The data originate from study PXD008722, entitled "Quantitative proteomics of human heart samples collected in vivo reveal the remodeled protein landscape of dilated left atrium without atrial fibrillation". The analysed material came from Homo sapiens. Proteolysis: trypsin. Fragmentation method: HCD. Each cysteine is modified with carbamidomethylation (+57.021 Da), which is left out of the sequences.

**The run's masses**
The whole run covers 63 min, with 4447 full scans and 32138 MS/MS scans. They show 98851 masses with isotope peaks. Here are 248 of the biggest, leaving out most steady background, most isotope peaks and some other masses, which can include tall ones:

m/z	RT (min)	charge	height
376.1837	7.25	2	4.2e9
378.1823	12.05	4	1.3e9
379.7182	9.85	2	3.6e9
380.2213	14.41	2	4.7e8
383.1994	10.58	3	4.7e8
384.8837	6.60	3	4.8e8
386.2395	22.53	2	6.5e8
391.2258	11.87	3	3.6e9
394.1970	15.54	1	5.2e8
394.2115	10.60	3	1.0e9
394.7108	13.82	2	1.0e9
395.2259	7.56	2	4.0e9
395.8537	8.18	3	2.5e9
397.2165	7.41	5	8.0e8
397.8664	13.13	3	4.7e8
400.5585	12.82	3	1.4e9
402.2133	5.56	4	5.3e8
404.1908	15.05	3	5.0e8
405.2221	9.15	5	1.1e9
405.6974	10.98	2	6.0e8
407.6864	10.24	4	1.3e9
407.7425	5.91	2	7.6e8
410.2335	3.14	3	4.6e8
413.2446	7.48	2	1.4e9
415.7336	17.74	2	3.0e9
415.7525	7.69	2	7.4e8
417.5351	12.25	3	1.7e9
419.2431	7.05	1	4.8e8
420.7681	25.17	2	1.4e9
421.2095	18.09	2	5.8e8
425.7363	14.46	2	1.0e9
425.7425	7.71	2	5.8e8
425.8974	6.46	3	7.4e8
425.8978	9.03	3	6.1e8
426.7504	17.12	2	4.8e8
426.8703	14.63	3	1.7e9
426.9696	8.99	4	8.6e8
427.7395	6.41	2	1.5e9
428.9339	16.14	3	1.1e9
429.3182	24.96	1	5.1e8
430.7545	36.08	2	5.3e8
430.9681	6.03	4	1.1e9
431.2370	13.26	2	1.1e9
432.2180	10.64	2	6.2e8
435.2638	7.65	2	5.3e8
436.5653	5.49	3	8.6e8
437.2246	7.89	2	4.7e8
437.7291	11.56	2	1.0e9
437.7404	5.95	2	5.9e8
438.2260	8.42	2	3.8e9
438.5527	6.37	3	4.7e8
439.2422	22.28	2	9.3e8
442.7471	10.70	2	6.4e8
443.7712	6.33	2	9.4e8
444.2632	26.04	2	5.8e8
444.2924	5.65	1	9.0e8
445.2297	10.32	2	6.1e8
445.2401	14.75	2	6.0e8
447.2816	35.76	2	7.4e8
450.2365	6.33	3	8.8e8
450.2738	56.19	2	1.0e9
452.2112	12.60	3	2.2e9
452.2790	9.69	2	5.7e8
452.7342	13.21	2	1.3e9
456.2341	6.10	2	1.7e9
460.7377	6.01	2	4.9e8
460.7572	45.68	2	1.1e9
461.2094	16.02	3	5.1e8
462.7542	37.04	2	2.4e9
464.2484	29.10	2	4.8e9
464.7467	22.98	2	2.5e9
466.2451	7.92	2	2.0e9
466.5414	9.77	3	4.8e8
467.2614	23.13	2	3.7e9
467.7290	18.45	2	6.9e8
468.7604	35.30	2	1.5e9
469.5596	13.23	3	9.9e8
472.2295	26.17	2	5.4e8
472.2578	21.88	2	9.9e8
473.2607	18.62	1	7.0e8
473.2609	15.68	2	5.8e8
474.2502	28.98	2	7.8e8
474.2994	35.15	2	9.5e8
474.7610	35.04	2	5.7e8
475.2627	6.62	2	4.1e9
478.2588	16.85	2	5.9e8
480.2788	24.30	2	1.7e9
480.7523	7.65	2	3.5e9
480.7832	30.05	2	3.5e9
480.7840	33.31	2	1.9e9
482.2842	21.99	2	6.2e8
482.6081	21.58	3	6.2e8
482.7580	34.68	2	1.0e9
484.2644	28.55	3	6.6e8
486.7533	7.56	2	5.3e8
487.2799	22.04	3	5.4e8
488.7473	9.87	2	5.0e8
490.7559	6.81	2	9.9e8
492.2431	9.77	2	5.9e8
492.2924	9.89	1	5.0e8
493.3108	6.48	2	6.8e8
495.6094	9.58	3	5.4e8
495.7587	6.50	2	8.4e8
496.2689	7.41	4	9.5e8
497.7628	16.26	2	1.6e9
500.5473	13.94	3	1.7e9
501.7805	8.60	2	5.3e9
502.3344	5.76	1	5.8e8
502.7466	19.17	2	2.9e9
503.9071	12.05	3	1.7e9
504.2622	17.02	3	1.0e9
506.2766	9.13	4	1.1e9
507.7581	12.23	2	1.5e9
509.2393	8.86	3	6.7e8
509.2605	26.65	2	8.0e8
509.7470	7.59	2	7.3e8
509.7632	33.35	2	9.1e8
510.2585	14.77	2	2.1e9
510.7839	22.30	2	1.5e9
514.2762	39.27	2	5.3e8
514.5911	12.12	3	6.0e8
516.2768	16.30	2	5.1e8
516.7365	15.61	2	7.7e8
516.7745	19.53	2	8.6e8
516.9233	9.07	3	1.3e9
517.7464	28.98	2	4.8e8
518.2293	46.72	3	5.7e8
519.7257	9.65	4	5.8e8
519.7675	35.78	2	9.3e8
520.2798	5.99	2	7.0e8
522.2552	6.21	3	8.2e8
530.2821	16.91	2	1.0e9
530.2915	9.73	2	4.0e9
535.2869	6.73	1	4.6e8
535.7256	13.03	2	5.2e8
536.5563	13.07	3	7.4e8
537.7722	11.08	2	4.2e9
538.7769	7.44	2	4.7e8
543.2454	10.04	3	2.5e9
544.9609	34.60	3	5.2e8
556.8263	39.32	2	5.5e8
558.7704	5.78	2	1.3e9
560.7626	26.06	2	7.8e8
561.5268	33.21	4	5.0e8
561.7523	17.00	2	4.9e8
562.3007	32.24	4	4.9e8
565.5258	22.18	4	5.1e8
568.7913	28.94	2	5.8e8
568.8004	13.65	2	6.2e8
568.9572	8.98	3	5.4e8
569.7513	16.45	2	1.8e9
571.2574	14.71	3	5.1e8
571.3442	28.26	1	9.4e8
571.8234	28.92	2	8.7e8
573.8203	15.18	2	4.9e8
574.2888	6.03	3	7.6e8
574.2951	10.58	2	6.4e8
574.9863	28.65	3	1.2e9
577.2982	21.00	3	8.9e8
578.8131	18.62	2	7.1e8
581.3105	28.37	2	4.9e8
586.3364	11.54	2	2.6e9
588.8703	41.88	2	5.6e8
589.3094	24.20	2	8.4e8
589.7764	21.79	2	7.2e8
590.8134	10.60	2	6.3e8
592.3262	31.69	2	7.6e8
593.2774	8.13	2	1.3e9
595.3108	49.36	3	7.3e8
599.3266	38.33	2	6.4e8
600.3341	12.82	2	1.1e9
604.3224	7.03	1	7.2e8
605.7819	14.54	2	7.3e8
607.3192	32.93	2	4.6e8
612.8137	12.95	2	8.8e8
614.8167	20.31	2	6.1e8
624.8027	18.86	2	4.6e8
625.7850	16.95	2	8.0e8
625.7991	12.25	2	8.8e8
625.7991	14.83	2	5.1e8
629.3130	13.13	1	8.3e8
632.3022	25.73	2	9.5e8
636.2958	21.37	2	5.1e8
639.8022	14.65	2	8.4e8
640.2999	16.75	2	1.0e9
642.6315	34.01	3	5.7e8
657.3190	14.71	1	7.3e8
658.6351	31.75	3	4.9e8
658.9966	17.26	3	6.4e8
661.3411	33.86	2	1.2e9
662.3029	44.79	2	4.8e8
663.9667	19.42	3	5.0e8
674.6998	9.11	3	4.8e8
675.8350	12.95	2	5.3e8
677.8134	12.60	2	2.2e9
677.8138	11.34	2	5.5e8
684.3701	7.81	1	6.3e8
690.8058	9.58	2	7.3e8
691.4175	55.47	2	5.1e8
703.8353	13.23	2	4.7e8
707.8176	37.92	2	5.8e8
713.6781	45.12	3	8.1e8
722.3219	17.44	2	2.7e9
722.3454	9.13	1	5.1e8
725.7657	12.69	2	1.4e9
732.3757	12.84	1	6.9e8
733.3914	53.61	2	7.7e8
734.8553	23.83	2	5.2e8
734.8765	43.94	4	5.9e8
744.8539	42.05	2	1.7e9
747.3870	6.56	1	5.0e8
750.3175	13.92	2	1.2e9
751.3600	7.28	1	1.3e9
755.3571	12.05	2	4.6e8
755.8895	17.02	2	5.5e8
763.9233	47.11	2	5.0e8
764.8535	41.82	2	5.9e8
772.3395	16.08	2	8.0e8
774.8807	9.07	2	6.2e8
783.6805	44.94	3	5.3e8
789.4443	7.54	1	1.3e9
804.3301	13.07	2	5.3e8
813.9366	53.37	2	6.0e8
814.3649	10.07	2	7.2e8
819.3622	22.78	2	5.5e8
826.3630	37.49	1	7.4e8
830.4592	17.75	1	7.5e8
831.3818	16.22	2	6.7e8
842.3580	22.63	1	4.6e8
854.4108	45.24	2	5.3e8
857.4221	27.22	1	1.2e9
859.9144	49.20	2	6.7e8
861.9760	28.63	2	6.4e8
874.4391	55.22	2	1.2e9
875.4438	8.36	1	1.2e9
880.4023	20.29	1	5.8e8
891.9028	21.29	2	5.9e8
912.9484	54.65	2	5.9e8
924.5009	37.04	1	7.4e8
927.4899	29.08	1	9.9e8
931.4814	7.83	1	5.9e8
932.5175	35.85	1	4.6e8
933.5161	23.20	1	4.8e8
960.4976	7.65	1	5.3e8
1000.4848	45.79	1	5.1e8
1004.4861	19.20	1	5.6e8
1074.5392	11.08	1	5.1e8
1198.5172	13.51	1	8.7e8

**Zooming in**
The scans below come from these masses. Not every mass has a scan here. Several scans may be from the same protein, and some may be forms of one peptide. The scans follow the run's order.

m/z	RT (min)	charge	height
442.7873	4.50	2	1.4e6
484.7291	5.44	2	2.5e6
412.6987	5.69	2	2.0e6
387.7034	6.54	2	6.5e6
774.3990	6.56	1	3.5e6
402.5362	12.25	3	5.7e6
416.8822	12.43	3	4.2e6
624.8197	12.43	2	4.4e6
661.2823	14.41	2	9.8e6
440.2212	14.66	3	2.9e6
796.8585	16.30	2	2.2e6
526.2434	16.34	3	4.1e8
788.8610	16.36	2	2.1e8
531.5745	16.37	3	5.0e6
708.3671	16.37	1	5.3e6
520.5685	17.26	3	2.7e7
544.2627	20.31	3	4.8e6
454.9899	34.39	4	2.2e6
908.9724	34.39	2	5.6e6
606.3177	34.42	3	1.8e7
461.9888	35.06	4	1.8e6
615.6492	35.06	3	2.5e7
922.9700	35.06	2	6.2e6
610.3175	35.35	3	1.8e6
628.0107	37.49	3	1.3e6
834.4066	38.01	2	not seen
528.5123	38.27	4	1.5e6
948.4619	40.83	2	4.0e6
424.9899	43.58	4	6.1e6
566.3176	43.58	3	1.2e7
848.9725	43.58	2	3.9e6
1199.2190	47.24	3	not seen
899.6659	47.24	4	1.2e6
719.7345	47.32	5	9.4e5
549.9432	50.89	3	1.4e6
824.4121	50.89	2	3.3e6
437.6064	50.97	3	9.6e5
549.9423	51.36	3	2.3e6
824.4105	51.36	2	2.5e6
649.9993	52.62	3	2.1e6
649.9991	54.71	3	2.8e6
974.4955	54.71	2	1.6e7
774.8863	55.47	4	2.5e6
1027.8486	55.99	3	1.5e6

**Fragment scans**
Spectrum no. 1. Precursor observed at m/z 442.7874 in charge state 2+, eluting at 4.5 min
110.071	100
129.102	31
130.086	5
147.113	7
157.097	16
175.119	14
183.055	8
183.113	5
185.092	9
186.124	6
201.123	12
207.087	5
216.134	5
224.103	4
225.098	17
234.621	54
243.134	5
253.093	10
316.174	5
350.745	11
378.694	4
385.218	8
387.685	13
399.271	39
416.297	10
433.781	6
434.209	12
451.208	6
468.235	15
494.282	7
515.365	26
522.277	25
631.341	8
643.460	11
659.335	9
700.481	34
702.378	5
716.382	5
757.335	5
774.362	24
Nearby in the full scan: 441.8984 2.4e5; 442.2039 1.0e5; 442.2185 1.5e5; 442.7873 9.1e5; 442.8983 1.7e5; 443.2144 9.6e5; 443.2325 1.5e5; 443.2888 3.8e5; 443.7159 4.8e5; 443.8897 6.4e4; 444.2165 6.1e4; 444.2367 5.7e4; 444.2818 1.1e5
First choice: SPGKVLKR
Estimated confidence: firm
Source protein: Triadin (TRDN, Q13061)
Identified fragments: a_2 157.097, y_1 175.119, b_2 185.092, b_3-18 224.103, y_6^2 350.745, y_7^2 399.271, y_3 416.297, precursor-18^2 433.781, y_4 515.365, y_5 643.460, y_6 700.481

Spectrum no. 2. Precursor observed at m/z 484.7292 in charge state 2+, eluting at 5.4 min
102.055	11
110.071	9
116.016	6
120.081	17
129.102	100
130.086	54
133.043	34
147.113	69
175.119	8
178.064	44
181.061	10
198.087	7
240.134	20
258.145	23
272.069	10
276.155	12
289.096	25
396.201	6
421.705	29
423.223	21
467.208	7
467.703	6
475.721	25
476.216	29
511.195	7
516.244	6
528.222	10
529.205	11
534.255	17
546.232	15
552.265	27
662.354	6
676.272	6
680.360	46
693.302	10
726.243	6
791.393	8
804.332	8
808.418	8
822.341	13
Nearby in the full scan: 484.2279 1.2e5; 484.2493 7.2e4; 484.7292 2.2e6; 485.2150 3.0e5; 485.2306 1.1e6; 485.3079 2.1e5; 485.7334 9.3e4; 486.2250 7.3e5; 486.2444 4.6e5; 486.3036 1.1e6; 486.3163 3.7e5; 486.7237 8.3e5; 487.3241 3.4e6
First choice: CQKEFEK
Estimated confidence: firm
Source protein: Eukaryotic translation initiation factor 4 gamma 1 (EIF4G1, Q04637) (or a close relative)
Identified fragments: immonium E 102.055, immonium F 120.081, y_1-18 129.102, y_1-17 130.086, a_1 133.043, y_1 147.113, y_2-18 258.145, b_2-17 272.069, y_2 276.155, b_2 289.096, y_6-17^2 396.201, y_3 423.223, precursor-18^2 475.721, precursor-17^2 476.216, b_4-18 528.222, b_4-17 529.205, y_4-18 534.255, b_4 546.232, y_4 552.265, y_5-18 662.354, b_5-17 676.272, y_5 680.360, b_5 693.302, y_6-17 791.393, b_6-18 804.332, y_6 808.418, b_6 822.341

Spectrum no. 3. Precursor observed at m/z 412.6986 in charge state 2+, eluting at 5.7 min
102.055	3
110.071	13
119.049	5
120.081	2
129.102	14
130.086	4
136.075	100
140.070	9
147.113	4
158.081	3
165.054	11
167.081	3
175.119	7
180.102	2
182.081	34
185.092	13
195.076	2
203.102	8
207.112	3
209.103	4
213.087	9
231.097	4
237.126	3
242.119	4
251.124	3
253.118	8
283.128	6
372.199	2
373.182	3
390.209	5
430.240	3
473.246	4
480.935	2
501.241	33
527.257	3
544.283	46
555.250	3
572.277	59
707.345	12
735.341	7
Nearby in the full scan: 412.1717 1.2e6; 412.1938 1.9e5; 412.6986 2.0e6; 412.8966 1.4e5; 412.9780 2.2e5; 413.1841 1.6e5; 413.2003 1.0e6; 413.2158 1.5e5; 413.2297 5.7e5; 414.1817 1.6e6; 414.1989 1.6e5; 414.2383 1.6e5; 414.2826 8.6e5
First choice: RESQAYA
Estimated confidence: good
Source protein: Secernin-2 (SCRN2, Q96FV2)
Identified fragments: immonium E 102.055, immonium Y 136.075, b_4-18^2 242.119, b_4^2 251.124, y_2 253.118, b_3 373.182, a_4 473.246, b_4 501.241, a_5 544.283, b_5-17 555.250, b_5 572.277, a_6 707.345, b_6 735.341

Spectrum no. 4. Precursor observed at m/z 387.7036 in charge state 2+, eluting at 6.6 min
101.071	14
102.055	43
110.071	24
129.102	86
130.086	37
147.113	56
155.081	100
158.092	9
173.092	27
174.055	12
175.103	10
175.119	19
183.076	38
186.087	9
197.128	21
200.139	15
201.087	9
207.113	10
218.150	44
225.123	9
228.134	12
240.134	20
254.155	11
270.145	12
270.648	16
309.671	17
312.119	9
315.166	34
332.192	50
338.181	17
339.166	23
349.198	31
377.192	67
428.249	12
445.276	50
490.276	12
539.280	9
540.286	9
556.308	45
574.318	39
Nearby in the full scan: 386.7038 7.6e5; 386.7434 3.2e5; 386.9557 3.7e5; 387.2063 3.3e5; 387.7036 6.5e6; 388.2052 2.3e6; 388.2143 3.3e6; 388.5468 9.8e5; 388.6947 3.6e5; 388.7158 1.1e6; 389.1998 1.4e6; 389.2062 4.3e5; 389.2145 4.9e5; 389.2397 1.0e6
First choice: EAELNAK
Estimated confidence: firm
Source protein: Nucleobindin-1 (NUCB1, Q02818)
Identified fragments: a_1 102.055, y_1-18 129.102, y_1-17 130.086, y_1 147.113, NA-28 internal 158.092, a_2 173.092, b_2-18 183.076, NA internal 186.087, y_2-18 200.139, b_2 201.087, y_2 218.150, LN internal 228.134, b_3-18 312.119, y_3-17 315.166, y_3 332.192, y_4-17 428.249, y_4 445.276, y_5-18 556.308, y_5 574.318

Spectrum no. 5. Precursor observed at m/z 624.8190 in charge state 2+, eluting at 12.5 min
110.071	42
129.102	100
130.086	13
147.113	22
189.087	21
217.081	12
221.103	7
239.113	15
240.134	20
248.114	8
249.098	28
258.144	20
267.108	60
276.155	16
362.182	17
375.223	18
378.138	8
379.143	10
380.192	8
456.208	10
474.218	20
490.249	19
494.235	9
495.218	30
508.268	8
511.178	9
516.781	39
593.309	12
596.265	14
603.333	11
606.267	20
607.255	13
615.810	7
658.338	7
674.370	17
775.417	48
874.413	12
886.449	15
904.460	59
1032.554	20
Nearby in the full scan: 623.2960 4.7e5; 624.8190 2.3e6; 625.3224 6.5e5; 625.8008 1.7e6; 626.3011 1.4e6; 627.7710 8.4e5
First choice: SEKETAIDVEK
Estimated confidence: firm
Source protein: Triadin (TRDN, Q13061)
Identified fragments: y_1-18 129.102, y_1-17 130.086, y_1 147.113, a_2 189.087, b_2 217.081, y_2-18 258.144, y_2 276.155, y_3 375.223, b_4-18 456.208, b_4 474.218, y_4 490.249, y_9-17^2 508.268, y_9^2 516.781, y_5 603.333, precursor-18^2 615.810, y_6 674.370, y_7 775.417, b_8 874.413, y_8-18 886.449, y_8 904.460, y_9 1032.554

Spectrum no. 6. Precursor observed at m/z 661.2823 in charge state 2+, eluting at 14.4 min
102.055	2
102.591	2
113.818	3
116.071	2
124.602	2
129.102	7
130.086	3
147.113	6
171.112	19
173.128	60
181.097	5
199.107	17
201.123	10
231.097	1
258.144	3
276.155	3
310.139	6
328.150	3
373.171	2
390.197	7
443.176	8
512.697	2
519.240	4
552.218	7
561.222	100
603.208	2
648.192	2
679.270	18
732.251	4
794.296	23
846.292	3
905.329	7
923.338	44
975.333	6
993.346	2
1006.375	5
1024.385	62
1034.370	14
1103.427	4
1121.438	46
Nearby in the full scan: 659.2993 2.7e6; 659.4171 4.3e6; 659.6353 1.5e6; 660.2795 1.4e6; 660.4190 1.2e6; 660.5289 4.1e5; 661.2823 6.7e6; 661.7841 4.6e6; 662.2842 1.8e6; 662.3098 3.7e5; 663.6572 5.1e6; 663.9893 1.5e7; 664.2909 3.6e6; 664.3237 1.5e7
First choice: SLPTEDCENEK
Estimated confidence: firm
Source protein: Apolipoprotein F (APOF, Q13790)
Identified fragments: immonium E 102.055, y_1-18 129.102, y_1-17 130.086, y_1 147.113, PT-28 internal 171.112, a_2 173.128, PT-18 internal 181.097, PT internal 199.107, b_2 201.123, TE internal 231.097, y_2-18 258.144, y_2 276.155, PTE-18 internal 310.139, PTE internal 328.150, y_3-17 373.171, y_3 390.197, PTED internal 443.176, y_8^2 512.697, y_4 519.240, y_9-18^2 552.218, y_9^2 561.222, PTEDC internal 603.208, y_5 679.270, PTEDCE internal 732.251, y_6 794.296, y_7-18 905.329, y_7 923.338, y_8-18 1006.375, y_8 1024.385, y_9-18 1103.427, y_9 1121.438

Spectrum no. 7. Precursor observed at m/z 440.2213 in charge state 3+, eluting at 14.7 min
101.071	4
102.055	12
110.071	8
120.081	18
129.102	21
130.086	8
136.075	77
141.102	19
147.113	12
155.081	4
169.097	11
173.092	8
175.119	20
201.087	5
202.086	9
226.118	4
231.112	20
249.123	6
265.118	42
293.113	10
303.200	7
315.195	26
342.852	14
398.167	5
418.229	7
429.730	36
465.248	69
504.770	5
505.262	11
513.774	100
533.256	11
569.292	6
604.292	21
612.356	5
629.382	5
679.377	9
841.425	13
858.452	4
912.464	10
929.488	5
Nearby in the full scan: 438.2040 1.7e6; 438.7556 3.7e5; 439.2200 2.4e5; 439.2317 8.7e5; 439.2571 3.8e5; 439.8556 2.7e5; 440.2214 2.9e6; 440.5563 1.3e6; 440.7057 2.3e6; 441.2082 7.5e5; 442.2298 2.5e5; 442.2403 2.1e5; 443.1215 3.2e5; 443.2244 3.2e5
First choice: YEPAGGDANRLR
Estimated confidence: good
Source protein: Latent-transforming growth factor beta-binding protein 2 (LTBP2, Q14767)
Identified fragments: immonium E 102.055, immonium Y 136.075, PA-28 internal 141.102, PA internal 169.097, y_1 175.119, PAG internal 226.118, a_2 265.118, b_2 293.113, y_5^2 315.195, y_10^3 342.852, PAGGD internal 398.167, y_8^2 429.730, y_9^2 465.248, y_10-18^2 504.770, y_10-17^2 505.262, y_10^2 513.774, y_11-18^2 569.292, y_5-17 612.356, y_5 629.382, y_8-17 841.425, y_8 858.452, y_9-17 912.464, y_9 929.488

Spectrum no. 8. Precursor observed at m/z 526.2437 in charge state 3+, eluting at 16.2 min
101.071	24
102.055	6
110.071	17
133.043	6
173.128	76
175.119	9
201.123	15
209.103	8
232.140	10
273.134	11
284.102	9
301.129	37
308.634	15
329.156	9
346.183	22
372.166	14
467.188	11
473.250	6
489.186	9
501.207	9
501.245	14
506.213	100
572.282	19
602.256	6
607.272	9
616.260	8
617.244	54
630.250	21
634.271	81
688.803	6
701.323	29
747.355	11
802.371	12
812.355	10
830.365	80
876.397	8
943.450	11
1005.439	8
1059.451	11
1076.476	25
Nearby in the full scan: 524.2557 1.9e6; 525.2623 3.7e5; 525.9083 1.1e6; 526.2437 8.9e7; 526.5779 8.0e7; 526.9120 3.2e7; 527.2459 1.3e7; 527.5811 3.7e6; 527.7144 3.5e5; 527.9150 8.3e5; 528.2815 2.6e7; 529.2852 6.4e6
First choice: TVYHAEEIQCNGR
Estimated confidence: firm
Source protein: Cysteine and glycine-rich protein 3 (CSRP3, P50461)
Identified fragments: immonium Q 101.071, immonium E 102.055, immonium H 110.071, immonium C(cam) 133.043, a_2 173.128, y_1 175.119, b_2 201.123, HA internal 209.103, y_2 232.140, YH-28 internal 273.134, YH internal 301.129, y_3-17 329.156, y_3 346.183, YHA internal 372.166, HAEE internal 467.188, a_4 473.250, y_4-17 489.186, YHAE internal 501.207, b_4 501.245, y_4 506.213, b_5 572.282, y_10^2 607.272, y_5-17 617.244, y_5 634.271, y_11^2 688.803, b_6 701.323, y_6 747.355, a_7 802.371, b_7-18 812.355, b_7 830.365, y_7 876.397, b_8 943.450, y_8 1005.439, y_9-17 1059.451, y_9 1076.476

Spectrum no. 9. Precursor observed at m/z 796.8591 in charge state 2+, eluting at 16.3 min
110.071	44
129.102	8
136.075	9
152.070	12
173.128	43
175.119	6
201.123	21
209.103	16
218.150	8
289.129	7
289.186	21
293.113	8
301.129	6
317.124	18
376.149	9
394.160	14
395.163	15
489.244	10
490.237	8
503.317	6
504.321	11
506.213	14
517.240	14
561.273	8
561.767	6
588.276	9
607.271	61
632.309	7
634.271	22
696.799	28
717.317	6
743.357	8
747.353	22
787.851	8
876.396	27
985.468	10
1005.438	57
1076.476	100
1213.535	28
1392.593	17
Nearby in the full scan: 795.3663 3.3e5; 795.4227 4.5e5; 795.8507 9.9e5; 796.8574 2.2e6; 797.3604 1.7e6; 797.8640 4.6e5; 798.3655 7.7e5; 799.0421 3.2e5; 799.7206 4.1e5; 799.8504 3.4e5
First choice: no peptide assigned

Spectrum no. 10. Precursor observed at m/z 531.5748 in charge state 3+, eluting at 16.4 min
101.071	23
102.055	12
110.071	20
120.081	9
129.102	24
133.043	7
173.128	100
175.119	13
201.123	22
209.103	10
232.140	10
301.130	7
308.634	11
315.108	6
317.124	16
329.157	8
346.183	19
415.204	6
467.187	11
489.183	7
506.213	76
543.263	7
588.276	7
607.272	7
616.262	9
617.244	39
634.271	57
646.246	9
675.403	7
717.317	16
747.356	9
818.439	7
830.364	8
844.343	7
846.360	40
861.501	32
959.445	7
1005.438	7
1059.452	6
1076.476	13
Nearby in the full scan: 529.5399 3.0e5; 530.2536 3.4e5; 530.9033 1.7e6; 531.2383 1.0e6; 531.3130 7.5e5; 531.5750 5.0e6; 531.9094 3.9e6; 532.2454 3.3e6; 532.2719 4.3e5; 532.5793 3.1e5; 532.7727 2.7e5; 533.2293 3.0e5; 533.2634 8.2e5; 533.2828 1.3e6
Against scan 8, this peptide measures about 15.99 Da heavier. The peaks in common include scan 8's y_1, y_2, y_3, y_4, y_5, y_6, y_8 and y_9. Shifted by that mass: scan 8's b_5 to 588.276, b_6 to 717.317, b_7 to 846.360, b_8 to 959.445.
First choice: TVYH(+15.99)AEEIQCNGR
Estimated confidence: tentative
Source protein: Cysteine and glycine-rich protein 3 (CSRP3, P50461), if the peptide is right
Identified fragments: immonium Q 101.071, immonium E 102.055, immonium H 110.071, immonium C(cam) 133.043, a_2 173.128, y_1 175.119, b_2 201.123, y_2 232.140, YH(+15.99) internal 317.124, y_3-17 329.157, y_3 346.183, y_4-17 489.183, y_4 506.213, b_5 588.276, y_5-17 617.244, y_5 634.271, b_6 717.317, y_6 747.356, b_7 846.360, b_8 959.445, y_8 1005.438, y_9-17 1059.452, y_9 1076.476

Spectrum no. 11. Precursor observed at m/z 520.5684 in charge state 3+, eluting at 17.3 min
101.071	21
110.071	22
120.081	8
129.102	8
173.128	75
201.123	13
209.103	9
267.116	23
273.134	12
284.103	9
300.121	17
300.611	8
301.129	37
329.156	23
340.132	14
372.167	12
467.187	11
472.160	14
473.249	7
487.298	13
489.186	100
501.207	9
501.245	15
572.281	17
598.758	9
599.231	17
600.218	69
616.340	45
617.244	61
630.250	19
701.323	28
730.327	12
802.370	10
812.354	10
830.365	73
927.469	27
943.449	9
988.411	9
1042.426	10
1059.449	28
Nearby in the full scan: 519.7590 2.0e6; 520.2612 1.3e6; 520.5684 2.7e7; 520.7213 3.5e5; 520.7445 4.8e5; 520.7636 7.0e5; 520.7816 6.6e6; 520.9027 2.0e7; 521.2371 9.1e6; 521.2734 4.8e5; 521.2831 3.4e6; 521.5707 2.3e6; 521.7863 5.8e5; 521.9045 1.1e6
Against scan 8, the neutral mass is about 17.03 Da lighter. The peaks in common include scan 8's b_2, b_4, b_5, b_6, b_7 and b_8. Moved by the same mass: that scan's y_3 to 329.156, y_4 to 489.186, y_5 to 617.244, y_6 to 730.327, y_8 to 988.411.
First choice: TVYHAEEIQCN(-17.03)GR
Estimated confidence: fair
Source protein: Cysteine and glycine-rich protein 3 (CSRP3, P50461), if the peptide is right
Identified fragments: immonium Q 101.071, immonium H 110.071, a_2 173.128, b_2 201.123, HA internal 209.103, YH-28 internal 273.134, y_5-17^2 300.611, YH internal 301.129, y_3 329.156, YHA internal 372.167, HAEE internal 467.187, y_4-17 472.160, a_4 473.249, y_4 489.186, YHAE internal 501.207, b_4 501.245, b_5 572.281, y_10^2 598.758, y_5-17 600.218, y_5 617.244, b_6 701.323, y_6 730.327, a_7 802.370, b_7-18 812.354, b_7 830.365, b_8 943.449, y_8 988.411, y_9-17 1042.426, y_9 1059.449

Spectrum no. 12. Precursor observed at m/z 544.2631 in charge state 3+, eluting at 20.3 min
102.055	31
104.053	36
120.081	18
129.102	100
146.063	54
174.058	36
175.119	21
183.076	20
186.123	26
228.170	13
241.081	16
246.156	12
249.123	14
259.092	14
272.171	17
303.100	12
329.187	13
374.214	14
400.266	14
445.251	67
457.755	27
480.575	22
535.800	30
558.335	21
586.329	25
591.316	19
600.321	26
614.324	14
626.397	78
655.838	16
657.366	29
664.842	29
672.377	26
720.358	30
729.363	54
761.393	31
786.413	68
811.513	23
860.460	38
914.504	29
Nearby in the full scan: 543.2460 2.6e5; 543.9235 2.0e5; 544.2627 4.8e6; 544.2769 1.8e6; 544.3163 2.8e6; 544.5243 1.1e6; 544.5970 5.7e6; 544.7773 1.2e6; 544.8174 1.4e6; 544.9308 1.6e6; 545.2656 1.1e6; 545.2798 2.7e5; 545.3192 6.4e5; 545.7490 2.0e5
First choice: (+42.01)-MEEEGVKEAGEKPR
Estimated confidence: firm
Source protein: Pleckstrin homology domain-containing family O member 2 (PLEKHO2, Q8TD55)
Identified fragments: immonium E 102.055, immonium M 104.053, a_1 146.063, b_1 174.058, y_1 175.119, VK internal 228.170, EE-18 internal 241.081, EE internal 259.092, y_2 272.171, b_2 303.100, y_6^2 329.187, y_3 400.266, y_8^2 457.755, y_10^2 535.800, y_5 586.329, y_11-18^2 591.316, y_11^2 600.321, y_12-18^2 655.838, y_6 657.366, y_12^2 664.842, y_13-18^2 720.358, y_13^2 729.363, y_7 786.413, y_8 914.504

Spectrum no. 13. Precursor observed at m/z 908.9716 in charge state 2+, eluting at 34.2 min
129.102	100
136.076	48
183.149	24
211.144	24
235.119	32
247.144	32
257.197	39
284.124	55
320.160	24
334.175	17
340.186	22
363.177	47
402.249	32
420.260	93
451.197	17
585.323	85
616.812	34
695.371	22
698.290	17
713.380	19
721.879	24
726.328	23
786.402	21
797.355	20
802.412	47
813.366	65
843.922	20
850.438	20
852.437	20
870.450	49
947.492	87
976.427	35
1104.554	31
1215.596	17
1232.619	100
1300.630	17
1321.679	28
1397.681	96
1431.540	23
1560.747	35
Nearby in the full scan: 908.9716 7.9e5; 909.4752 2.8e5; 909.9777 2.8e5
First choice: KKYPYW(+3.99)PHQPIENL
Estimated confidence: good
Source protein: ATP synthase peripheral stalk subunit d, mitochondrial (ATP5PD, O75947)
Identified fragments: immonium Y 136.076, PI-28 internal 183.149, PI internal 211.144, PH internal 235.119, b_2 257.197, PIE internal 340.186, PHQ internal 363.177, b_3-18 402.249, b_3 420.260, PYW(+3.99) internal 451.197, y_5 585.323, b_9^2 616.812, y_6-18 695.371, y_6 713.380, b_11^2 721.879, b_12^2 786.402, PYW(+3.99)PHQ internal 813.366, y_7 850.438, b_6-18 852.437, b_6 870.450, y_8 947.492, b_8 1104.554, b_9-17 1215.596, b_9 1232.619, y_10 1300.630, y_11 1397.681, y_12 1560.747

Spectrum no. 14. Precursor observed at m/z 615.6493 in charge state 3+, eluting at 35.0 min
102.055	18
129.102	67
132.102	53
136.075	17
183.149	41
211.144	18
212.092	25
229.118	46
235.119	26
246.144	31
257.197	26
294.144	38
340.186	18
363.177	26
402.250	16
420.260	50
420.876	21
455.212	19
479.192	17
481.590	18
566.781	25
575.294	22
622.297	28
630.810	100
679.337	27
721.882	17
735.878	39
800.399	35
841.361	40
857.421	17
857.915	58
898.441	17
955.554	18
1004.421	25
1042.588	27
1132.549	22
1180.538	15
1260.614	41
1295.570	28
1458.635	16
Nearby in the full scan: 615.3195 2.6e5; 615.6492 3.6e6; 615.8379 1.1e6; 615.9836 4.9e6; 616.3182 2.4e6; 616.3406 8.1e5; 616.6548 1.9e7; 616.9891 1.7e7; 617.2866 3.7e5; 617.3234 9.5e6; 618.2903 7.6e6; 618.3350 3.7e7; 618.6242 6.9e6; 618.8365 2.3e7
Compared with scan 13, the neutral mass is about 28.00 Da heavier. Recurring here: scan 13's b_2 and b_3. Moved by the same mass, divided by the ion's charge: that scan's b_6 to 898.441, b_8 to 1132.549, b_9 to 1260.614, b_9^2 to 630.810, b_11^2 to 735.878.
First choice: KKYPYW(+31.99)PHQPIENL
Estimated confidence: good
Source protein: ATP synthase peripheral stalk subunit d, mitochondrial (ATP5PD, O75947)
Identified fragments: immonium E 102.055, b_2^2 129.102, y_1 132.102, immonium Y 136.075, PI-28 internal 183.149, PI internal 211.144, y_2-17 229.118, PH internal 235.119, y_2 246.144, b_2 257.197, PIE internal 340.186, PHQ internal 363.177, b_3-18 402.250, b_3 420.260, PYW(+31.99) internal 479.192, b_8^2 566.781, b_9-17^2 622.297, b_9^2 630.810, b_10^2 679.337, b_11^2 735.878, b_12^2 800.399, PYW(+31.99)PHQ internal 841.361, b_13^2 857.421, b_6 898.441, b_8 1132.549, b_9 1260.614

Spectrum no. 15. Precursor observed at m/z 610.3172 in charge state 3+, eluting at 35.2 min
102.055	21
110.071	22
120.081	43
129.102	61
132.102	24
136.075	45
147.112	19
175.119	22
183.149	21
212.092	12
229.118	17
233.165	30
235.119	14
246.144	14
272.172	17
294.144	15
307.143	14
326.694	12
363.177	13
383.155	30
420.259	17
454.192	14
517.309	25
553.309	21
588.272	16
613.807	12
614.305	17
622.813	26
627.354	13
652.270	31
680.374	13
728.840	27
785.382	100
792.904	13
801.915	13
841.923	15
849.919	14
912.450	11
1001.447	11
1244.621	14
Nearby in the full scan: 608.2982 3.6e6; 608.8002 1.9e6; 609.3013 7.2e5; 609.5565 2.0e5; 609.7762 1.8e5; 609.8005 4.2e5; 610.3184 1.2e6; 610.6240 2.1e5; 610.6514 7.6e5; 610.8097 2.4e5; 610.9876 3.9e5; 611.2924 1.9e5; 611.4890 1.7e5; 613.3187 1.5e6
Compared with scan 13, this peptide measures about 12.00 Da heavier. Shared peaks include that scan's b_3. Moved by the same mass, divided by the ion's charge: scan 13's b_9 to 1244.621, b_9^2 to 622.813.
First choice: KKYPYW(+15.99)PHQPIENL
Estimated confidence: tentative
Other candidates: KKYPYWP(+15.99)HQPIENL [speculative]; KKYPYWPH(+15.99)QPIENL [speculative]
The doubt is over which residue is modified.
Source protein: ATP synthase peripheral stalk subunit d, mitochondrial (ATP5PD, O75947), if the peptide is right
Identified fragments (top candidate): immonium E 102.055, immonium H 110.071, b_2^2 129.102, y_1 132.102, immonium Y 136.075, y_2-17 229.118, y_2 246.144, PHQ internal 363.177, b_3 420.259, b_4 517.309, b_9-18^2 613.807, b_9-17^2 614.305, b_9^2 622.813, b_5 680.374, y_13-18^2 841.923, b_9 1244.621

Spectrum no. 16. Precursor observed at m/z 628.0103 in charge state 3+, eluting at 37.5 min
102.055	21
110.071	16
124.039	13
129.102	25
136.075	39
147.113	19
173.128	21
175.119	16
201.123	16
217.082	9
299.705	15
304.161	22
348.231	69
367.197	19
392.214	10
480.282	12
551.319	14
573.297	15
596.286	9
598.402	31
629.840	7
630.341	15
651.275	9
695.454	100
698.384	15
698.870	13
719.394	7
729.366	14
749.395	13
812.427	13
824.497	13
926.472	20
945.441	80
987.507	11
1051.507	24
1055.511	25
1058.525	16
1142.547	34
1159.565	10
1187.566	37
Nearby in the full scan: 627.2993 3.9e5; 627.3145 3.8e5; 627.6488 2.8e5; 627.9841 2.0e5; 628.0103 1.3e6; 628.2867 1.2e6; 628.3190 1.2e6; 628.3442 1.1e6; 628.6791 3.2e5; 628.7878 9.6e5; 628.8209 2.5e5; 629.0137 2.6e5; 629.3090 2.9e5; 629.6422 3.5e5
First choice: RWIGSETDLEPPVVKR
Estimated confidence: good
Source protein: Protein phosphatase 1 regulatory subunit 12A (PPP1R12A, O14974)
Identified fragments: immonium E 102.055, y_1 175.119, SE internal 217.082, y_5^2 299.705, y_6^2 348.231, y_5 598.402, y_6 695.454, b_6 729.366, y_7 824.497, b_8 945.441, b_9 1058.525, a_10 1159.565, b_10 1187.566

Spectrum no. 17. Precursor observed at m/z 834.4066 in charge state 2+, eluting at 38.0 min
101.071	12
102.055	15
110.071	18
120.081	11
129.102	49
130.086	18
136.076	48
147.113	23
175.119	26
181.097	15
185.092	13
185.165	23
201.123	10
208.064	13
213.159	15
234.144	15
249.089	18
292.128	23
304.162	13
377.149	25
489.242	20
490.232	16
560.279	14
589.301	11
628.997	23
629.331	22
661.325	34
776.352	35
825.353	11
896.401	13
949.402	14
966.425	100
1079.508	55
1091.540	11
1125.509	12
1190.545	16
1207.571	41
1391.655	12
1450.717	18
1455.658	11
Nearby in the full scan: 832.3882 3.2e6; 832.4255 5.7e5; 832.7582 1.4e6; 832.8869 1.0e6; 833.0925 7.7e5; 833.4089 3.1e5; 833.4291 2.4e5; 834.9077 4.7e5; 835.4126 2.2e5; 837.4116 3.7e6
First choice: LVTM(+15.99)QIW(+3.99)DTAGQER
Estimated confidence: good
Source protein: Ras-related protein Rab-7a (RAB7A, P51149)
Identified fragments: immonium Q 101.071, immonium E 102.055, y_1 175.119, a_2 185.165, VT internal 201.123, b_2 213.159, TM(+15.99) internal 249.089, y_2 304.162, TM(+15.99)Q internal 377.149, y_4 489.242, TM(+15.99)QI internal 490.232, y_5 560.279, b_5 589.301, y_6 661.325, y_7 776.352, y_8-17 949.402, y_8 966.425, y_9 1079.508, y_10-17 1190.545, y_10 1207.571, y_12-64 1391.655, y_12 1455.658

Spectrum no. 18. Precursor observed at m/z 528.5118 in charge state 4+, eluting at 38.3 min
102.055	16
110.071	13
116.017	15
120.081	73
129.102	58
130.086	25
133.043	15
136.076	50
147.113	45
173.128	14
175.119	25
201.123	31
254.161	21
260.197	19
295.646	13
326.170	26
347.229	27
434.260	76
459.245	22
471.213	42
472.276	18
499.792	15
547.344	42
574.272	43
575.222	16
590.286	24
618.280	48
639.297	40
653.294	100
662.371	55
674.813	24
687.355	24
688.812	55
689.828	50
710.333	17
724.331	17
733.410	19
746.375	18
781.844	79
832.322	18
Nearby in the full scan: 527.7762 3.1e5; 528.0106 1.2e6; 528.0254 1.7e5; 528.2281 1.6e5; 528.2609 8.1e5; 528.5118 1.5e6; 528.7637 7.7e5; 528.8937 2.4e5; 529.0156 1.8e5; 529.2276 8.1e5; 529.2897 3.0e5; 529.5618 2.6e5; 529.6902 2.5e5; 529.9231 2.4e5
First choice: RPGCFLCREEAADLSSLK isolated at M+2
Estimated confidence: firm
Source protein: Peroxiredoxin-like 2A (PRXL2A, Q9BRX8)
Identified fragments: immonium E 102.055, immonium F 120.081, y_1-18 129.102, y_1-17 130.086, immonium C(cam) 133.043, y_1 147.113, LS-28 internal 173.128, LS internal 201.123, b_2 254.161, y_2 260.197, y_3 347.229, y_4 434.260, b_4 471.213, y_5 547.344, CREE internal 575.222, a_5 590.286, b_5 618.280, b_10^2 653.294, y_6 662.371, b_11^2 688.812, y_12^2 689.828, b_12^2 724.331, y_7 733.410, y_13^2 746.375, b_13^2 781.844

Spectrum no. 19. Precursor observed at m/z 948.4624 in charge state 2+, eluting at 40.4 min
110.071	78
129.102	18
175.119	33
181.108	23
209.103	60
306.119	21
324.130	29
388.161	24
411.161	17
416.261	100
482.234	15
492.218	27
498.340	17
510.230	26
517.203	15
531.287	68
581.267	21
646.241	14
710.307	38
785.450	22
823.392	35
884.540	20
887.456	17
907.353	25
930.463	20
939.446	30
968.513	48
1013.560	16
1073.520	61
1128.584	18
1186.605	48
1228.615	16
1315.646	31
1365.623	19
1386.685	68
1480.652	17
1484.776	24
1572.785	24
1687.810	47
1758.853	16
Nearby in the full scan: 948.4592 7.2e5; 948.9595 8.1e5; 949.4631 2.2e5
First choice: HADSVAELGEQIDS(+27.99)LQR
Estimated confidence: good
Source protein: Myosin-4 (MYH4, Q9Y623)
Identified fragments: immonium H 110.071, y_1 175.119, a_2 181.108, b_2 209.103, b_3-18 306.119, b_3 324.130, b_4 411.161, y_3 416.261, a_5 482.234, b_5-18 492.218, b_5 510.230, y_4 531.287, b_6 581.267, b_7 710.307, b_8 823.392, y_7 887.456, precursor-18^2 939.446, y_9 1073.520, y_10 1186.605, y_11 1315.646, b_13 1365.623, y_12 1386.685, b_14 1480.652, y_14 1572.785, y_15 1687.810, y_16 1758.853

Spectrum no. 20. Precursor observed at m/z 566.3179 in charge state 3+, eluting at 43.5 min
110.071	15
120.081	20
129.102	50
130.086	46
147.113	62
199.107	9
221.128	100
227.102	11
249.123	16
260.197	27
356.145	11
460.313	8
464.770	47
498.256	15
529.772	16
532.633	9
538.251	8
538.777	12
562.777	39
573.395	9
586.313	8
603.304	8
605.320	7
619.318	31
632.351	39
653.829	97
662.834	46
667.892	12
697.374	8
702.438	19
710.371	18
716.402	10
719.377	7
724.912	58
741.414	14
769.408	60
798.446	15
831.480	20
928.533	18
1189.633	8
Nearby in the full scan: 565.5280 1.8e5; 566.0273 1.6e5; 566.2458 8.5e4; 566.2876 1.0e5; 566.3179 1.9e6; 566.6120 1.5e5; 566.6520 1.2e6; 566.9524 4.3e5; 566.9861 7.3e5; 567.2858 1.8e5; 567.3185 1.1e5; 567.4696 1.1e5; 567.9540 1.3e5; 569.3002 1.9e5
First choice: TFNIRHPEELSLLK
Estimated confidence: firm
Source protein: Fermitin family homolog 2 (FERMT2, Q96AC1)
Identified fragments: immonium H 110.071, immonium F 120.081, y_1-18 129.102, y_1-17 130.086, y_1 147.113, PE-28 internal 199.107, a_2 221.128, PE internal 227.102, b_2 249.123, y_2 260.197, PEE internal 356.145, y_4 460.313, y_8^2 464.770, b_8^2 498.256, y_13^3 532.633, b_9^2 562.777, y_5 573.395, b_10^2 619.318, b_5 632.351, b_11-18^2 653.829, b_11^2 662.834, y_11^2 667.892, y_6 702.438, b_12-18^2 710.371, y_12-17^2 716.402, b_12^2 719.377, y_12^2 724.912, a_6 741.414, b_6 769.408, y_13^2 798.446, y_7 831.480, y_8 928.533

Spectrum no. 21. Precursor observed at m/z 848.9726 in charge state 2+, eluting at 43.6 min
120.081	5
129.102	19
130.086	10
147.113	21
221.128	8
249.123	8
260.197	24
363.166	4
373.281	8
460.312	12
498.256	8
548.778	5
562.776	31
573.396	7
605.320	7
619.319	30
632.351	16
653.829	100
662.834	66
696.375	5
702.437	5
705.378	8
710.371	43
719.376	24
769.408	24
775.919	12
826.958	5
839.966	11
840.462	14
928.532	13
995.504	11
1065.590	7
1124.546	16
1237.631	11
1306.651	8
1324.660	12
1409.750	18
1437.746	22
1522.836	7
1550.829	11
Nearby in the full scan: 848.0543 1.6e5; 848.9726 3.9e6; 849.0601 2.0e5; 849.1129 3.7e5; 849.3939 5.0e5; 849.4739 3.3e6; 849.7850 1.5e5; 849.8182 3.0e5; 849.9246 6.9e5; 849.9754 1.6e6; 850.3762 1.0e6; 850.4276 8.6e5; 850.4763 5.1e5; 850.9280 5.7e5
Same neutral mass as scan 20, at another charge and at about the same time. Shared peaks include that scan's b_11^2, b_12^2, y_1, y_2, y_4, y_5, y_6 and y_8.
First choice: TFNIRHPEELSLLK
Estimated confidence: firm
Source protein: Fermitin family homolog 2 (FERMT2, Q96AC1)
Identified fragments: immonium F 120.081, y_1-18 129.102, y_1-17 130.086, y_1 147.113, a_2 221.128, b_2 249.123, y_2 260.197, b_3 363.166, y_3 373.281, y_4 460.312, b_8^2 498.256, b_9^2 562.776, y_5 573.396, b_10^2 619.319, b_5 632.351, b_11-18^2 653.829, b_11^2 662.834, y_6 702.437, b_12-18^2 710.371, b_12^2 719.376, b_6 769.408, b_13^2 775.919, precursor-18^2 839.966, precursor-17^2 840.462, y_8 928.532, b_8 995.504, y_9 1065.590, b_9 1124.546, b_10 1237.631, b_11-18 1306.651, b_11 1324.660, a_12 1409.750, b_12 1437.746, a_13 1522.836, b_13 1550.829

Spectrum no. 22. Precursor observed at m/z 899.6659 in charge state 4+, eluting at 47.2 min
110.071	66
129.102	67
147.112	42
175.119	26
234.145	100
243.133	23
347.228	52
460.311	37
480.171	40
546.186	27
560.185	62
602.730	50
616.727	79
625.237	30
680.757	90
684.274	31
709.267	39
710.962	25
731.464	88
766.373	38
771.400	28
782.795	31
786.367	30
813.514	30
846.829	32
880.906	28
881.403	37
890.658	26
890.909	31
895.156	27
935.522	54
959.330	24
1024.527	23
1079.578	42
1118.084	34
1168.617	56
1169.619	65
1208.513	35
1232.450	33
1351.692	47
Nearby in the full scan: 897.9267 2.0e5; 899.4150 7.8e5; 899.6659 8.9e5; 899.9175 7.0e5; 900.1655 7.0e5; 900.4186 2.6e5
First choice: KECEHCDCLQGFQLTHSLGGGTGSGM(+15.99)GTLLISK isolated at M+1
Estimated confidence: firm
Source protein: Tubulin beta-6 chain (TUBB6, Q9BUF5)
Identified fragments: immonium H 110.071, y_1-18 129.102, y_1 147.112, y_2 234.145, y_3 347.228, y_4 460.311, b_7^2 480.171, b_8^2 560.185, b_9^2 616.727, b_10^2 680.757, b_5 684.274, b_11^2 709.267, b_17^3 710.962, y_7 731.464, b_12^2 782.795, b_13^2 846.829, precursor-17^4 895.156, y_9 935.522, b_7 959.330, y_11 1079.578, y_23^2 1118.084, b_9 1232.450, y_15 1351.692

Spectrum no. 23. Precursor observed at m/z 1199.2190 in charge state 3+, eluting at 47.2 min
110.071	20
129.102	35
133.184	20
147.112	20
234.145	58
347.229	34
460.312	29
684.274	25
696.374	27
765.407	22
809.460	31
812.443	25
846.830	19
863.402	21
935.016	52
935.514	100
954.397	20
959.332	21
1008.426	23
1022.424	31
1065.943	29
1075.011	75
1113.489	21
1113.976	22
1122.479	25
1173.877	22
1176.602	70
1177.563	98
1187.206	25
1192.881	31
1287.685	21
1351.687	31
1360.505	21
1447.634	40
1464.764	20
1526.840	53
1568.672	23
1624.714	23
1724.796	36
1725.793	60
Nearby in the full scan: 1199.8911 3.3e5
First choice: KECEHCDCLQGFQLTHSLGGGTGSGM(+15.99)GTLLISK isolated at M+1
Estimated confidence: good
Source protein: Tubulin beta-6 chain (TUBB6, Q9BUF5)
Identified fragments: immonium H 110.071, y_1-18 129.102, y_1 147.112, y_2 234.145, y_3 347.229, y_4 460.312, b_5 684.274, b_13^2 846.830, y_9 935.514, b_7 959.332, b_16^2 1022.424, b_17^2 1065.943, b_18-18^2 1113.489, b_18-17^2 1113.976, b_18^2 1122.479, precursor-18^3 1192.881, y_15-64 1287.685, y_15 1351.687, b_10 1360.505, y_16 1464.764, b_30^2 1624.714

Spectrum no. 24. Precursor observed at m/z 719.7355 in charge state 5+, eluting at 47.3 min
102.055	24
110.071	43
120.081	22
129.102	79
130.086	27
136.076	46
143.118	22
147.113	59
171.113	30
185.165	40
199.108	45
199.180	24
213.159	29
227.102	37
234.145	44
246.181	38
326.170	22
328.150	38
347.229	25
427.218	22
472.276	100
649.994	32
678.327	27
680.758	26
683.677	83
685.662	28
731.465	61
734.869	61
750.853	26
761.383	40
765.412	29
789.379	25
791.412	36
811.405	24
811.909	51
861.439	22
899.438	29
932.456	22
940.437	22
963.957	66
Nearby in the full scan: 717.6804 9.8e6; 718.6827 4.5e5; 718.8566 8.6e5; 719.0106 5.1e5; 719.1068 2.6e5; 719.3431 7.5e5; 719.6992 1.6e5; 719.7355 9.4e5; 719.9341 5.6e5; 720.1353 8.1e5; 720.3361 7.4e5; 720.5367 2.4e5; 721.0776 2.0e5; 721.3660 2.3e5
First choice: KECEHCDCLQGFQLTHSLGGGTGSGM(+15.99)GTLLISK
Estimated confidence: tentative
Source protein: Tubulin beta-6 chain (TUBB6, Q9BUF5), if the peptide is right
Identified fragments: immonium E 102.055, immonium H 110.071, immonium F 120.081, y_1-18 129.102, y_1-17 130.086, y_1 147.113, y_2 234.145, y_3 347.229, b_10^2 680.758, y_7 731.465

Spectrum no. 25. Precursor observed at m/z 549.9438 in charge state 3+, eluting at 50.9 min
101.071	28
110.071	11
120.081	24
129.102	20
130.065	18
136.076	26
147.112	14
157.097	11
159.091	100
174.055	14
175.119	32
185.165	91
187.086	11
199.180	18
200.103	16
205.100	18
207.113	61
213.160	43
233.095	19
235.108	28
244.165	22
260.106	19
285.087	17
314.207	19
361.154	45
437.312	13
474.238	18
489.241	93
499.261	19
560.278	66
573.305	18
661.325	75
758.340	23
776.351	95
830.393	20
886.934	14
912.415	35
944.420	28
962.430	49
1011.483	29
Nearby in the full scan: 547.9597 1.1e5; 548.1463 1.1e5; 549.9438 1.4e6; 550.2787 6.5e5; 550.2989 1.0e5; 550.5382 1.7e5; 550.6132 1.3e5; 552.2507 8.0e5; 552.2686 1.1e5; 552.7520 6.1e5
Compared with scan 17, this peptide measures about 19.99 Da lighter. Recurring here: that scan's b_2, y_1, y_4, y_5, y_6 and y_7.
First choice: LVTMQIWDTAGQER
Estimated confidence: firm
Source protein: Ras-related protein Rab-7a (RAB7A, P51149)
Identified fragments: immonium Q 101.071, immonium W 159.091, y_1 175.119, a_2 185.165, TM-28 internal 205.100, b_2 213.160, TM internal 233.095, MQ internal 260.106, b_3 314.207, TMQ internal 361.154, TMQI internal 474.238, y_4 489.241, y_5 560.278, b_5 573.305, y_6 661.325, y_7-18 758.340, y_7 776.351, y_8-18 944.420, y_8 962.430

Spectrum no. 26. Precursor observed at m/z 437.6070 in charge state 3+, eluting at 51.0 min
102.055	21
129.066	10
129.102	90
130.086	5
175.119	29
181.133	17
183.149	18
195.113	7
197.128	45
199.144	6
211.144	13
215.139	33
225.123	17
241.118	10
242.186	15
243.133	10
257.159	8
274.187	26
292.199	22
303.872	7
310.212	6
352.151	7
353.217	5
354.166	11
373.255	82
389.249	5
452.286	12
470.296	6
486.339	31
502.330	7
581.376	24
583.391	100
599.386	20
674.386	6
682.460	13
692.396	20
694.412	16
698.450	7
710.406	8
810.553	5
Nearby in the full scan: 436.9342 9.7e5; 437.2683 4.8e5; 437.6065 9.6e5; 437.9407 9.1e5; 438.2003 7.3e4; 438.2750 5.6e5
First choice: no reliable match

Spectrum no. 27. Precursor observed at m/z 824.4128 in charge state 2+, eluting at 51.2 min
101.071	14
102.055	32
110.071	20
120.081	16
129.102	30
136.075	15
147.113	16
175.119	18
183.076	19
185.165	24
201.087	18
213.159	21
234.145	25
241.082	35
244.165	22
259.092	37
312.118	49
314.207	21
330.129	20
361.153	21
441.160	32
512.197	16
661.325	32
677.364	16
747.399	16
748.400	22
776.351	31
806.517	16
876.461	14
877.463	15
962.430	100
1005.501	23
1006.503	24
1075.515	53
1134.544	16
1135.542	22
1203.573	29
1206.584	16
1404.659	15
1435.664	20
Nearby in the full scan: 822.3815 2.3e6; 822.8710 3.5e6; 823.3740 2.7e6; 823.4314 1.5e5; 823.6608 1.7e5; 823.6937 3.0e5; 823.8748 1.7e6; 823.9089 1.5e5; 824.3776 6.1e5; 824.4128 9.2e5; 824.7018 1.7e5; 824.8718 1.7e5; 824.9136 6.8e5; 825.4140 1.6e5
The same neutral mass as scan 25, at another charge and at about the same time. The peaks in common include scan 25's b_2, b_3, y_1, y_6, y_7 and y_8.
First choice: LVTMQIWDTAGQER
Estimated confidence: firm
Source protein: Ras-related protein Rab-7a (RAB7A, P51149)
Identified fragments: immonium Q 101.071, immonium E 102.055, y_1 175.119, a_2 185.165, b_2 213.159, b_3 314.207, TMQ internal 361.153, y_6 661.325, y_7 776.351, y_8 962.430, y_9 1075.515, y_10 1203.573, y_12 1435.664

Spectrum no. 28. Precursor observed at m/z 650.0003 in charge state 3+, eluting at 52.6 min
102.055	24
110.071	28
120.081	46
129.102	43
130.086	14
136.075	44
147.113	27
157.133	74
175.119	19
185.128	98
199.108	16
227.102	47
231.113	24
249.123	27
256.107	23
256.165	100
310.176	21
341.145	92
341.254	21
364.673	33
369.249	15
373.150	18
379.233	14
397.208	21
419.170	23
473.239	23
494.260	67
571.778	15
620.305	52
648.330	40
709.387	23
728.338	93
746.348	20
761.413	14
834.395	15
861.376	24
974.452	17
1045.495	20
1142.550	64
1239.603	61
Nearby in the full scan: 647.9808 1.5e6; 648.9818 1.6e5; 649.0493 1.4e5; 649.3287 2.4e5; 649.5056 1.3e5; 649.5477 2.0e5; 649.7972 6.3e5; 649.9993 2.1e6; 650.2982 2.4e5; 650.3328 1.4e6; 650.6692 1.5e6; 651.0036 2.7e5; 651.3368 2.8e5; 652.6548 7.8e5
First choice: LAALPENPPAIDW(+15.99)AYYK
Estimated confidence: fair
Source protein: ATP synthase peripheral stalk subunit d, mitochondrial (ATP5PD, O75947), if the peptide is right
Identified fragments: immonium E 102.055, y_1-18 129.102, y_1-17 130.086, immonium Y 136.075, y_1 147.113, a_2 157.133, b_2 185.128, PE-28 internal 199.108, PE internal 227.102, b_3 256.165, y_2 310.176, PEN internal 341.145, a_4 341.254, b_4 369.249, PPAI internal 379.233, PAID internal 397.208, y_3 473.239, PPAID internal 494.260, y_9^2 571.778, y_10^2 620.305, b_7 709.387, y_5 746.348, y_6 861.376, y_7 974.452, y_8 1045.495, y_9 1142.550, y_10 1239.603

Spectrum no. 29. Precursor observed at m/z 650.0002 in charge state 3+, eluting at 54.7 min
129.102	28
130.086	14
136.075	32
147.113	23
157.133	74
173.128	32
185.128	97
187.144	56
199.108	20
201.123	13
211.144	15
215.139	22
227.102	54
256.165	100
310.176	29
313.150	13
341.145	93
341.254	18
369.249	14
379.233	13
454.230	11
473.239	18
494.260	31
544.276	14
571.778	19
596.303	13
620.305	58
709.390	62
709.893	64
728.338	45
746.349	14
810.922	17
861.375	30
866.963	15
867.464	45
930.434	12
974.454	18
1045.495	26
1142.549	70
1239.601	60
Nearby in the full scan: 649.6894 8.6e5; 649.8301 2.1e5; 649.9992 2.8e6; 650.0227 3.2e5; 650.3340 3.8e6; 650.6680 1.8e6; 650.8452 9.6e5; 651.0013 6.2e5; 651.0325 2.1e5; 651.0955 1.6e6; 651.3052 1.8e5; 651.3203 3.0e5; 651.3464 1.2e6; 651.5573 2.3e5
First choice: LAALPENPPAIDW(+15.99)AYYK
Estimated confidence: good
Source protein: ATP synthase peripheral stalk subunit d, mitochondrial (ATP5PD, O75947)
Identified fragments: y_1-18 129.102, y_1-17 130.086, immonium Y 136.075, y_1 147.113, a_2 157.133, b_2 185.128, PE-28 internal 199.108, LP internal 211.144, PE internal 227.102, b_3 256.165, y_2 310.176, PEN internal 341.145, a_4 341.254, b_4 369.249, PPAI internal 379.233, LPEN internal 454.230, y_3 473.239, PPAID internal 494.260, y_4 544.276, y_9^2 571.778, y_10^2 620.305, b_7 709.390, y_5 746.349, y_6 861.375, y_7 974.454, y_8 1045.495, y_9 1142.549, y_10 1239.601

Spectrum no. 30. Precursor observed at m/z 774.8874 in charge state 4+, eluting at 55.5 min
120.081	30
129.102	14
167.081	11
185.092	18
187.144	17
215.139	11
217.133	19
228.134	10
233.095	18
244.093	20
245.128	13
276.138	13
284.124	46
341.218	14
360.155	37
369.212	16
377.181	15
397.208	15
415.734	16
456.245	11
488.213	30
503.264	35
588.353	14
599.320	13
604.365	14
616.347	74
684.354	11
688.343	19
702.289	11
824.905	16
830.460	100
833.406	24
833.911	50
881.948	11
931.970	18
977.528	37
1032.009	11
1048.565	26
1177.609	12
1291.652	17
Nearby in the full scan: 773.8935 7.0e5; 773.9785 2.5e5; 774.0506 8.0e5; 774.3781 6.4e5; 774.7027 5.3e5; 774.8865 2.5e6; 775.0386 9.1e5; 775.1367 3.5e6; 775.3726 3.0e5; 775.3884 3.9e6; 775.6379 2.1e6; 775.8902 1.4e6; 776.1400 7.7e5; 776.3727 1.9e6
First choice: M(+15.99)KNLIPFDQMTIEDLNEAFPETKLDK
Estimated confidence: good
Source protein: ATP synthase peripheral stalk subunit d, mitochondrial (ATP5PD, O75947)
Identified fragments: immonium F 120.081, y_1-18 129.102, TI-28 internal 187.144, TI internal 215.139, PF-28 internal 217.133, NL internal 228.134, MT internal 233.095, DQ internal 244.093, PF internal 245.128, b_2 276.138, NLI internal 341.218, PFD internal 360.155, y_7^2 415.734, PETK internal 456.245, PFDQ internal 488.213, b_4 503.264, a_5 588.353, b_5-17 599.320, y_5 604.365, b_5 616.347, PETKLD internal 684.354, y_14^2 824.905, y_7 830.460, y_16^2 931.970, y_8 977.528, y_9 1048.565, y_10 1177.609, y_11 1291.652

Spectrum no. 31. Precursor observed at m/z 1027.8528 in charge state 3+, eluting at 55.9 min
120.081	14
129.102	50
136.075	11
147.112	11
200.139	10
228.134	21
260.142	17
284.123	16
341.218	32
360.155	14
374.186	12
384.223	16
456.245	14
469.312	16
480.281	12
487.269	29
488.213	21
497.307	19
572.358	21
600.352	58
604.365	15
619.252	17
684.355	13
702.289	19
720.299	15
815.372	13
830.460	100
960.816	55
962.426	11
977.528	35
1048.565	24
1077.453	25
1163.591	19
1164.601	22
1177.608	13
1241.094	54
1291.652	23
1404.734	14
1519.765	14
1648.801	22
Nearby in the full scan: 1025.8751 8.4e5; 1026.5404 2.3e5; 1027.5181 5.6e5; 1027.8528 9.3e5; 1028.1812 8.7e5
First choice: MKNLIPFDQMTIEDLNEAFPETKLDK isolated at M+1
Estimated confidence: firm
Source protein: ATP synthase peripheral stalk subunit d, mitochondrial (ATP5PD, O75947)
Identified fragments: immonium F 120.081, y_1-18 129.102, y_1 147.112, NL-28 internal 200.139, NL internal 228.134, b_2 260.142, NLI internal 341.218, PFD internal 360.155, b_3 374.186, PETK internal 456.245, KNLI internal 469.312, b_4 487.269, PFDQ internal 488.213, a_5 572.358, b_5 600.352, y_5 604.365, PFDQM internal 619.252, PETKLD internal 684.355, PFDQMT internal 720.299, y_7 830.460, y_8 977.528, y_9 1048.565, y_10 1177.608, y_21^2 1241.094, y_11 1291.652, y_12 1404.734, y_13 1519.765, y_14 1648.801

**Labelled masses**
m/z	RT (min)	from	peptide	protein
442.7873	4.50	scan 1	SPGKVLKR	TRDN
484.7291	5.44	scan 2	CQKEFEK	EIF4G1 (or a close relative)
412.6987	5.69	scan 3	RESQAYA	SCRN2
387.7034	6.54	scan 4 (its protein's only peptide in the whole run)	EAELNAK	NUCB1 (rests on one peptide)
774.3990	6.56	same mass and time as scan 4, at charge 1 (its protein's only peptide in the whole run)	EAELNAK	NUCB1 (rests on one peptide)
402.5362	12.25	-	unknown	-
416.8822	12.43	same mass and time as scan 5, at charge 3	SEKETAIDVEK	TRDN
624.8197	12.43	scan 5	SEKETAIDVEK	TRDN
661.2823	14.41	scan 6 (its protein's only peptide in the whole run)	SLPTEDCENEK	APOF (rests on one peptide)
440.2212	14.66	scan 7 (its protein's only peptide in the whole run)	YEPAGGDANRLR	LTBP2 (rests on one peptide)
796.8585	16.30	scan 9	unknown	-
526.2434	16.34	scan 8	TVYHAEEIQCNGR	CSRP3
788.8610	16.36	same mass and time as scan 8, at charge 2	TVYHAEEIQCNGR	CSRP3
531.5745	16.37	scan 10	TVYH(+15.99)AEEIQCNGR (uncertain)	CSRP3, if the peptide is right
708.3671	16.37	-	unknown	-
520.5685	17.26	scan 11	TVYHAEEIQCN(-17.03)GR (uncertain)	CSRP3, if the peptide is right
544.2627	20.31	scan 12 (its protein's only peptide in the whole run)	(+42.01)-MEEEGVKEAGEKPR	PLEKHO2 (rests on one peptide)
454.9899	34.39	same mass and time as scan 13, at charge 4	KKYPYW(+3.99)PHQPIENL	ATP5PD
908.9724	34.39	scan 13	KKYPYW(+3.99)PHQPIENL	ATP5PD
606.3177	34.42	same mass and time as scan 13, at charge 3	KKYPYW(+3.99)PHQPIENL	ATP5PD
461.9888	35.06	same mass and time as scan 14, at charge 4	KKYPYW(+31.99)PHQPIENL	ATP5PD
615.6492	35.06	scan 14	KKYPYW(+31.99)PHQPIENL	ATP5PD
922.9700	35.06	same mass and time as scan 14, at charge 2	KKYPYW(+31.99)PHQPIENL	ATP5PD
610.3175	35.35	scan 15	KKYPYW(+15.99)PHQPIENL (uncertain)	ATP5PD, if the peptide is right
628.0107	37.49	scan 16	RWIGSETDLEPPVVKR	PPP1R12A
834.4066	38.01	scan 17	LVTM(+15.99)QIW(+3.99)DTAGQER	RAB7A
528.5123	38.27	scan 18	RPGCFLCREEAADLSSLK isolated at M+2	PRXL2A
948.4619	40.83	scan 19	HADSVAELGEQIDS(+27.99)LQR	MYH4
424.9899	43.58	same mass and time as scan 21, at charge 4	TFNIRHPEELSLLK	FERMT2
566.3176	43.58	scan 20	TFNIRHPEELSLLK	FERMT2
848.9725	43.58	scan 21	TFNIRHPEELSLLK	FERMT2
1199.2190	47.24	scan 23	KECEHCDCLQGFQLTHSLGGGTGSGM(+15.99)GTLLISK isolated at M+1	TUBB6
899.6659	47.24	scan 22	KECEHCDCLQGFQLTHSLGGGTGSGM(+15.99)GTLLISK isolated at M+1	TUBB6
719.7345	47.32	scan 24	KECEHCDCLQGFQLTHSLGGGTGSGM(+15.99)GTLLISK (uncertain)	TUBB6, if the peptide is right
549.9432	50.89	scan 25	LVTMQIWDTAGQER	RAB7A
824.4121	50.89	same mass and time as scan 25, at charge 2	LVTMQIWDTAGQER	RAB7A
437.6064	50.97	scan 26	unknown	-
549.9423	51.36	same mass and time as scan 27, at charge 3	LVTMQIWDTAGQER	RAB7A
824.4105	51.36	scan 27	LVTMQIWDTAGQER	RAB7A
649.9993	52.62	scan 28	LAALPENPPAIDW(+15.99)AYYK (uncertain)	ATP5PD, if the peptide is right
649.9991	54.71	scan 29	LAALPENPPAIDW(+15.99)AYYK	ATP5PD
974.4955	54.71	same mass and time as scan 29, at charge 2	LAALPENPPAIDW(+15.99)AYYK	ATP5PD
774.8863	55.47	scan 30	M(+15.99)KNLIPFDQMTIEDLNEAFPETKLDK	ATP5PD
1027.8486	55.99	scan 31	MKNLIPFDQMTIEDLNEAFPETKLDK isolated at M+1	ATP5PD

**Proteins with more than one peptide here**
- Scans 1 and 5: 2 peptides of Triadin (TRDN, Q13061). These scans cover residues 27-34 and 339-349 of its 729 residues.
- Scans 13, 14, 29, 30 and 31: 3 peptides of ATP synthase peripheral stalk subunit d, mitochondrial (ATP5PD, O75947). These scans cover residues 42-58 and 122-161 of its 161 residues. Scans 15 and 28 may belong here too.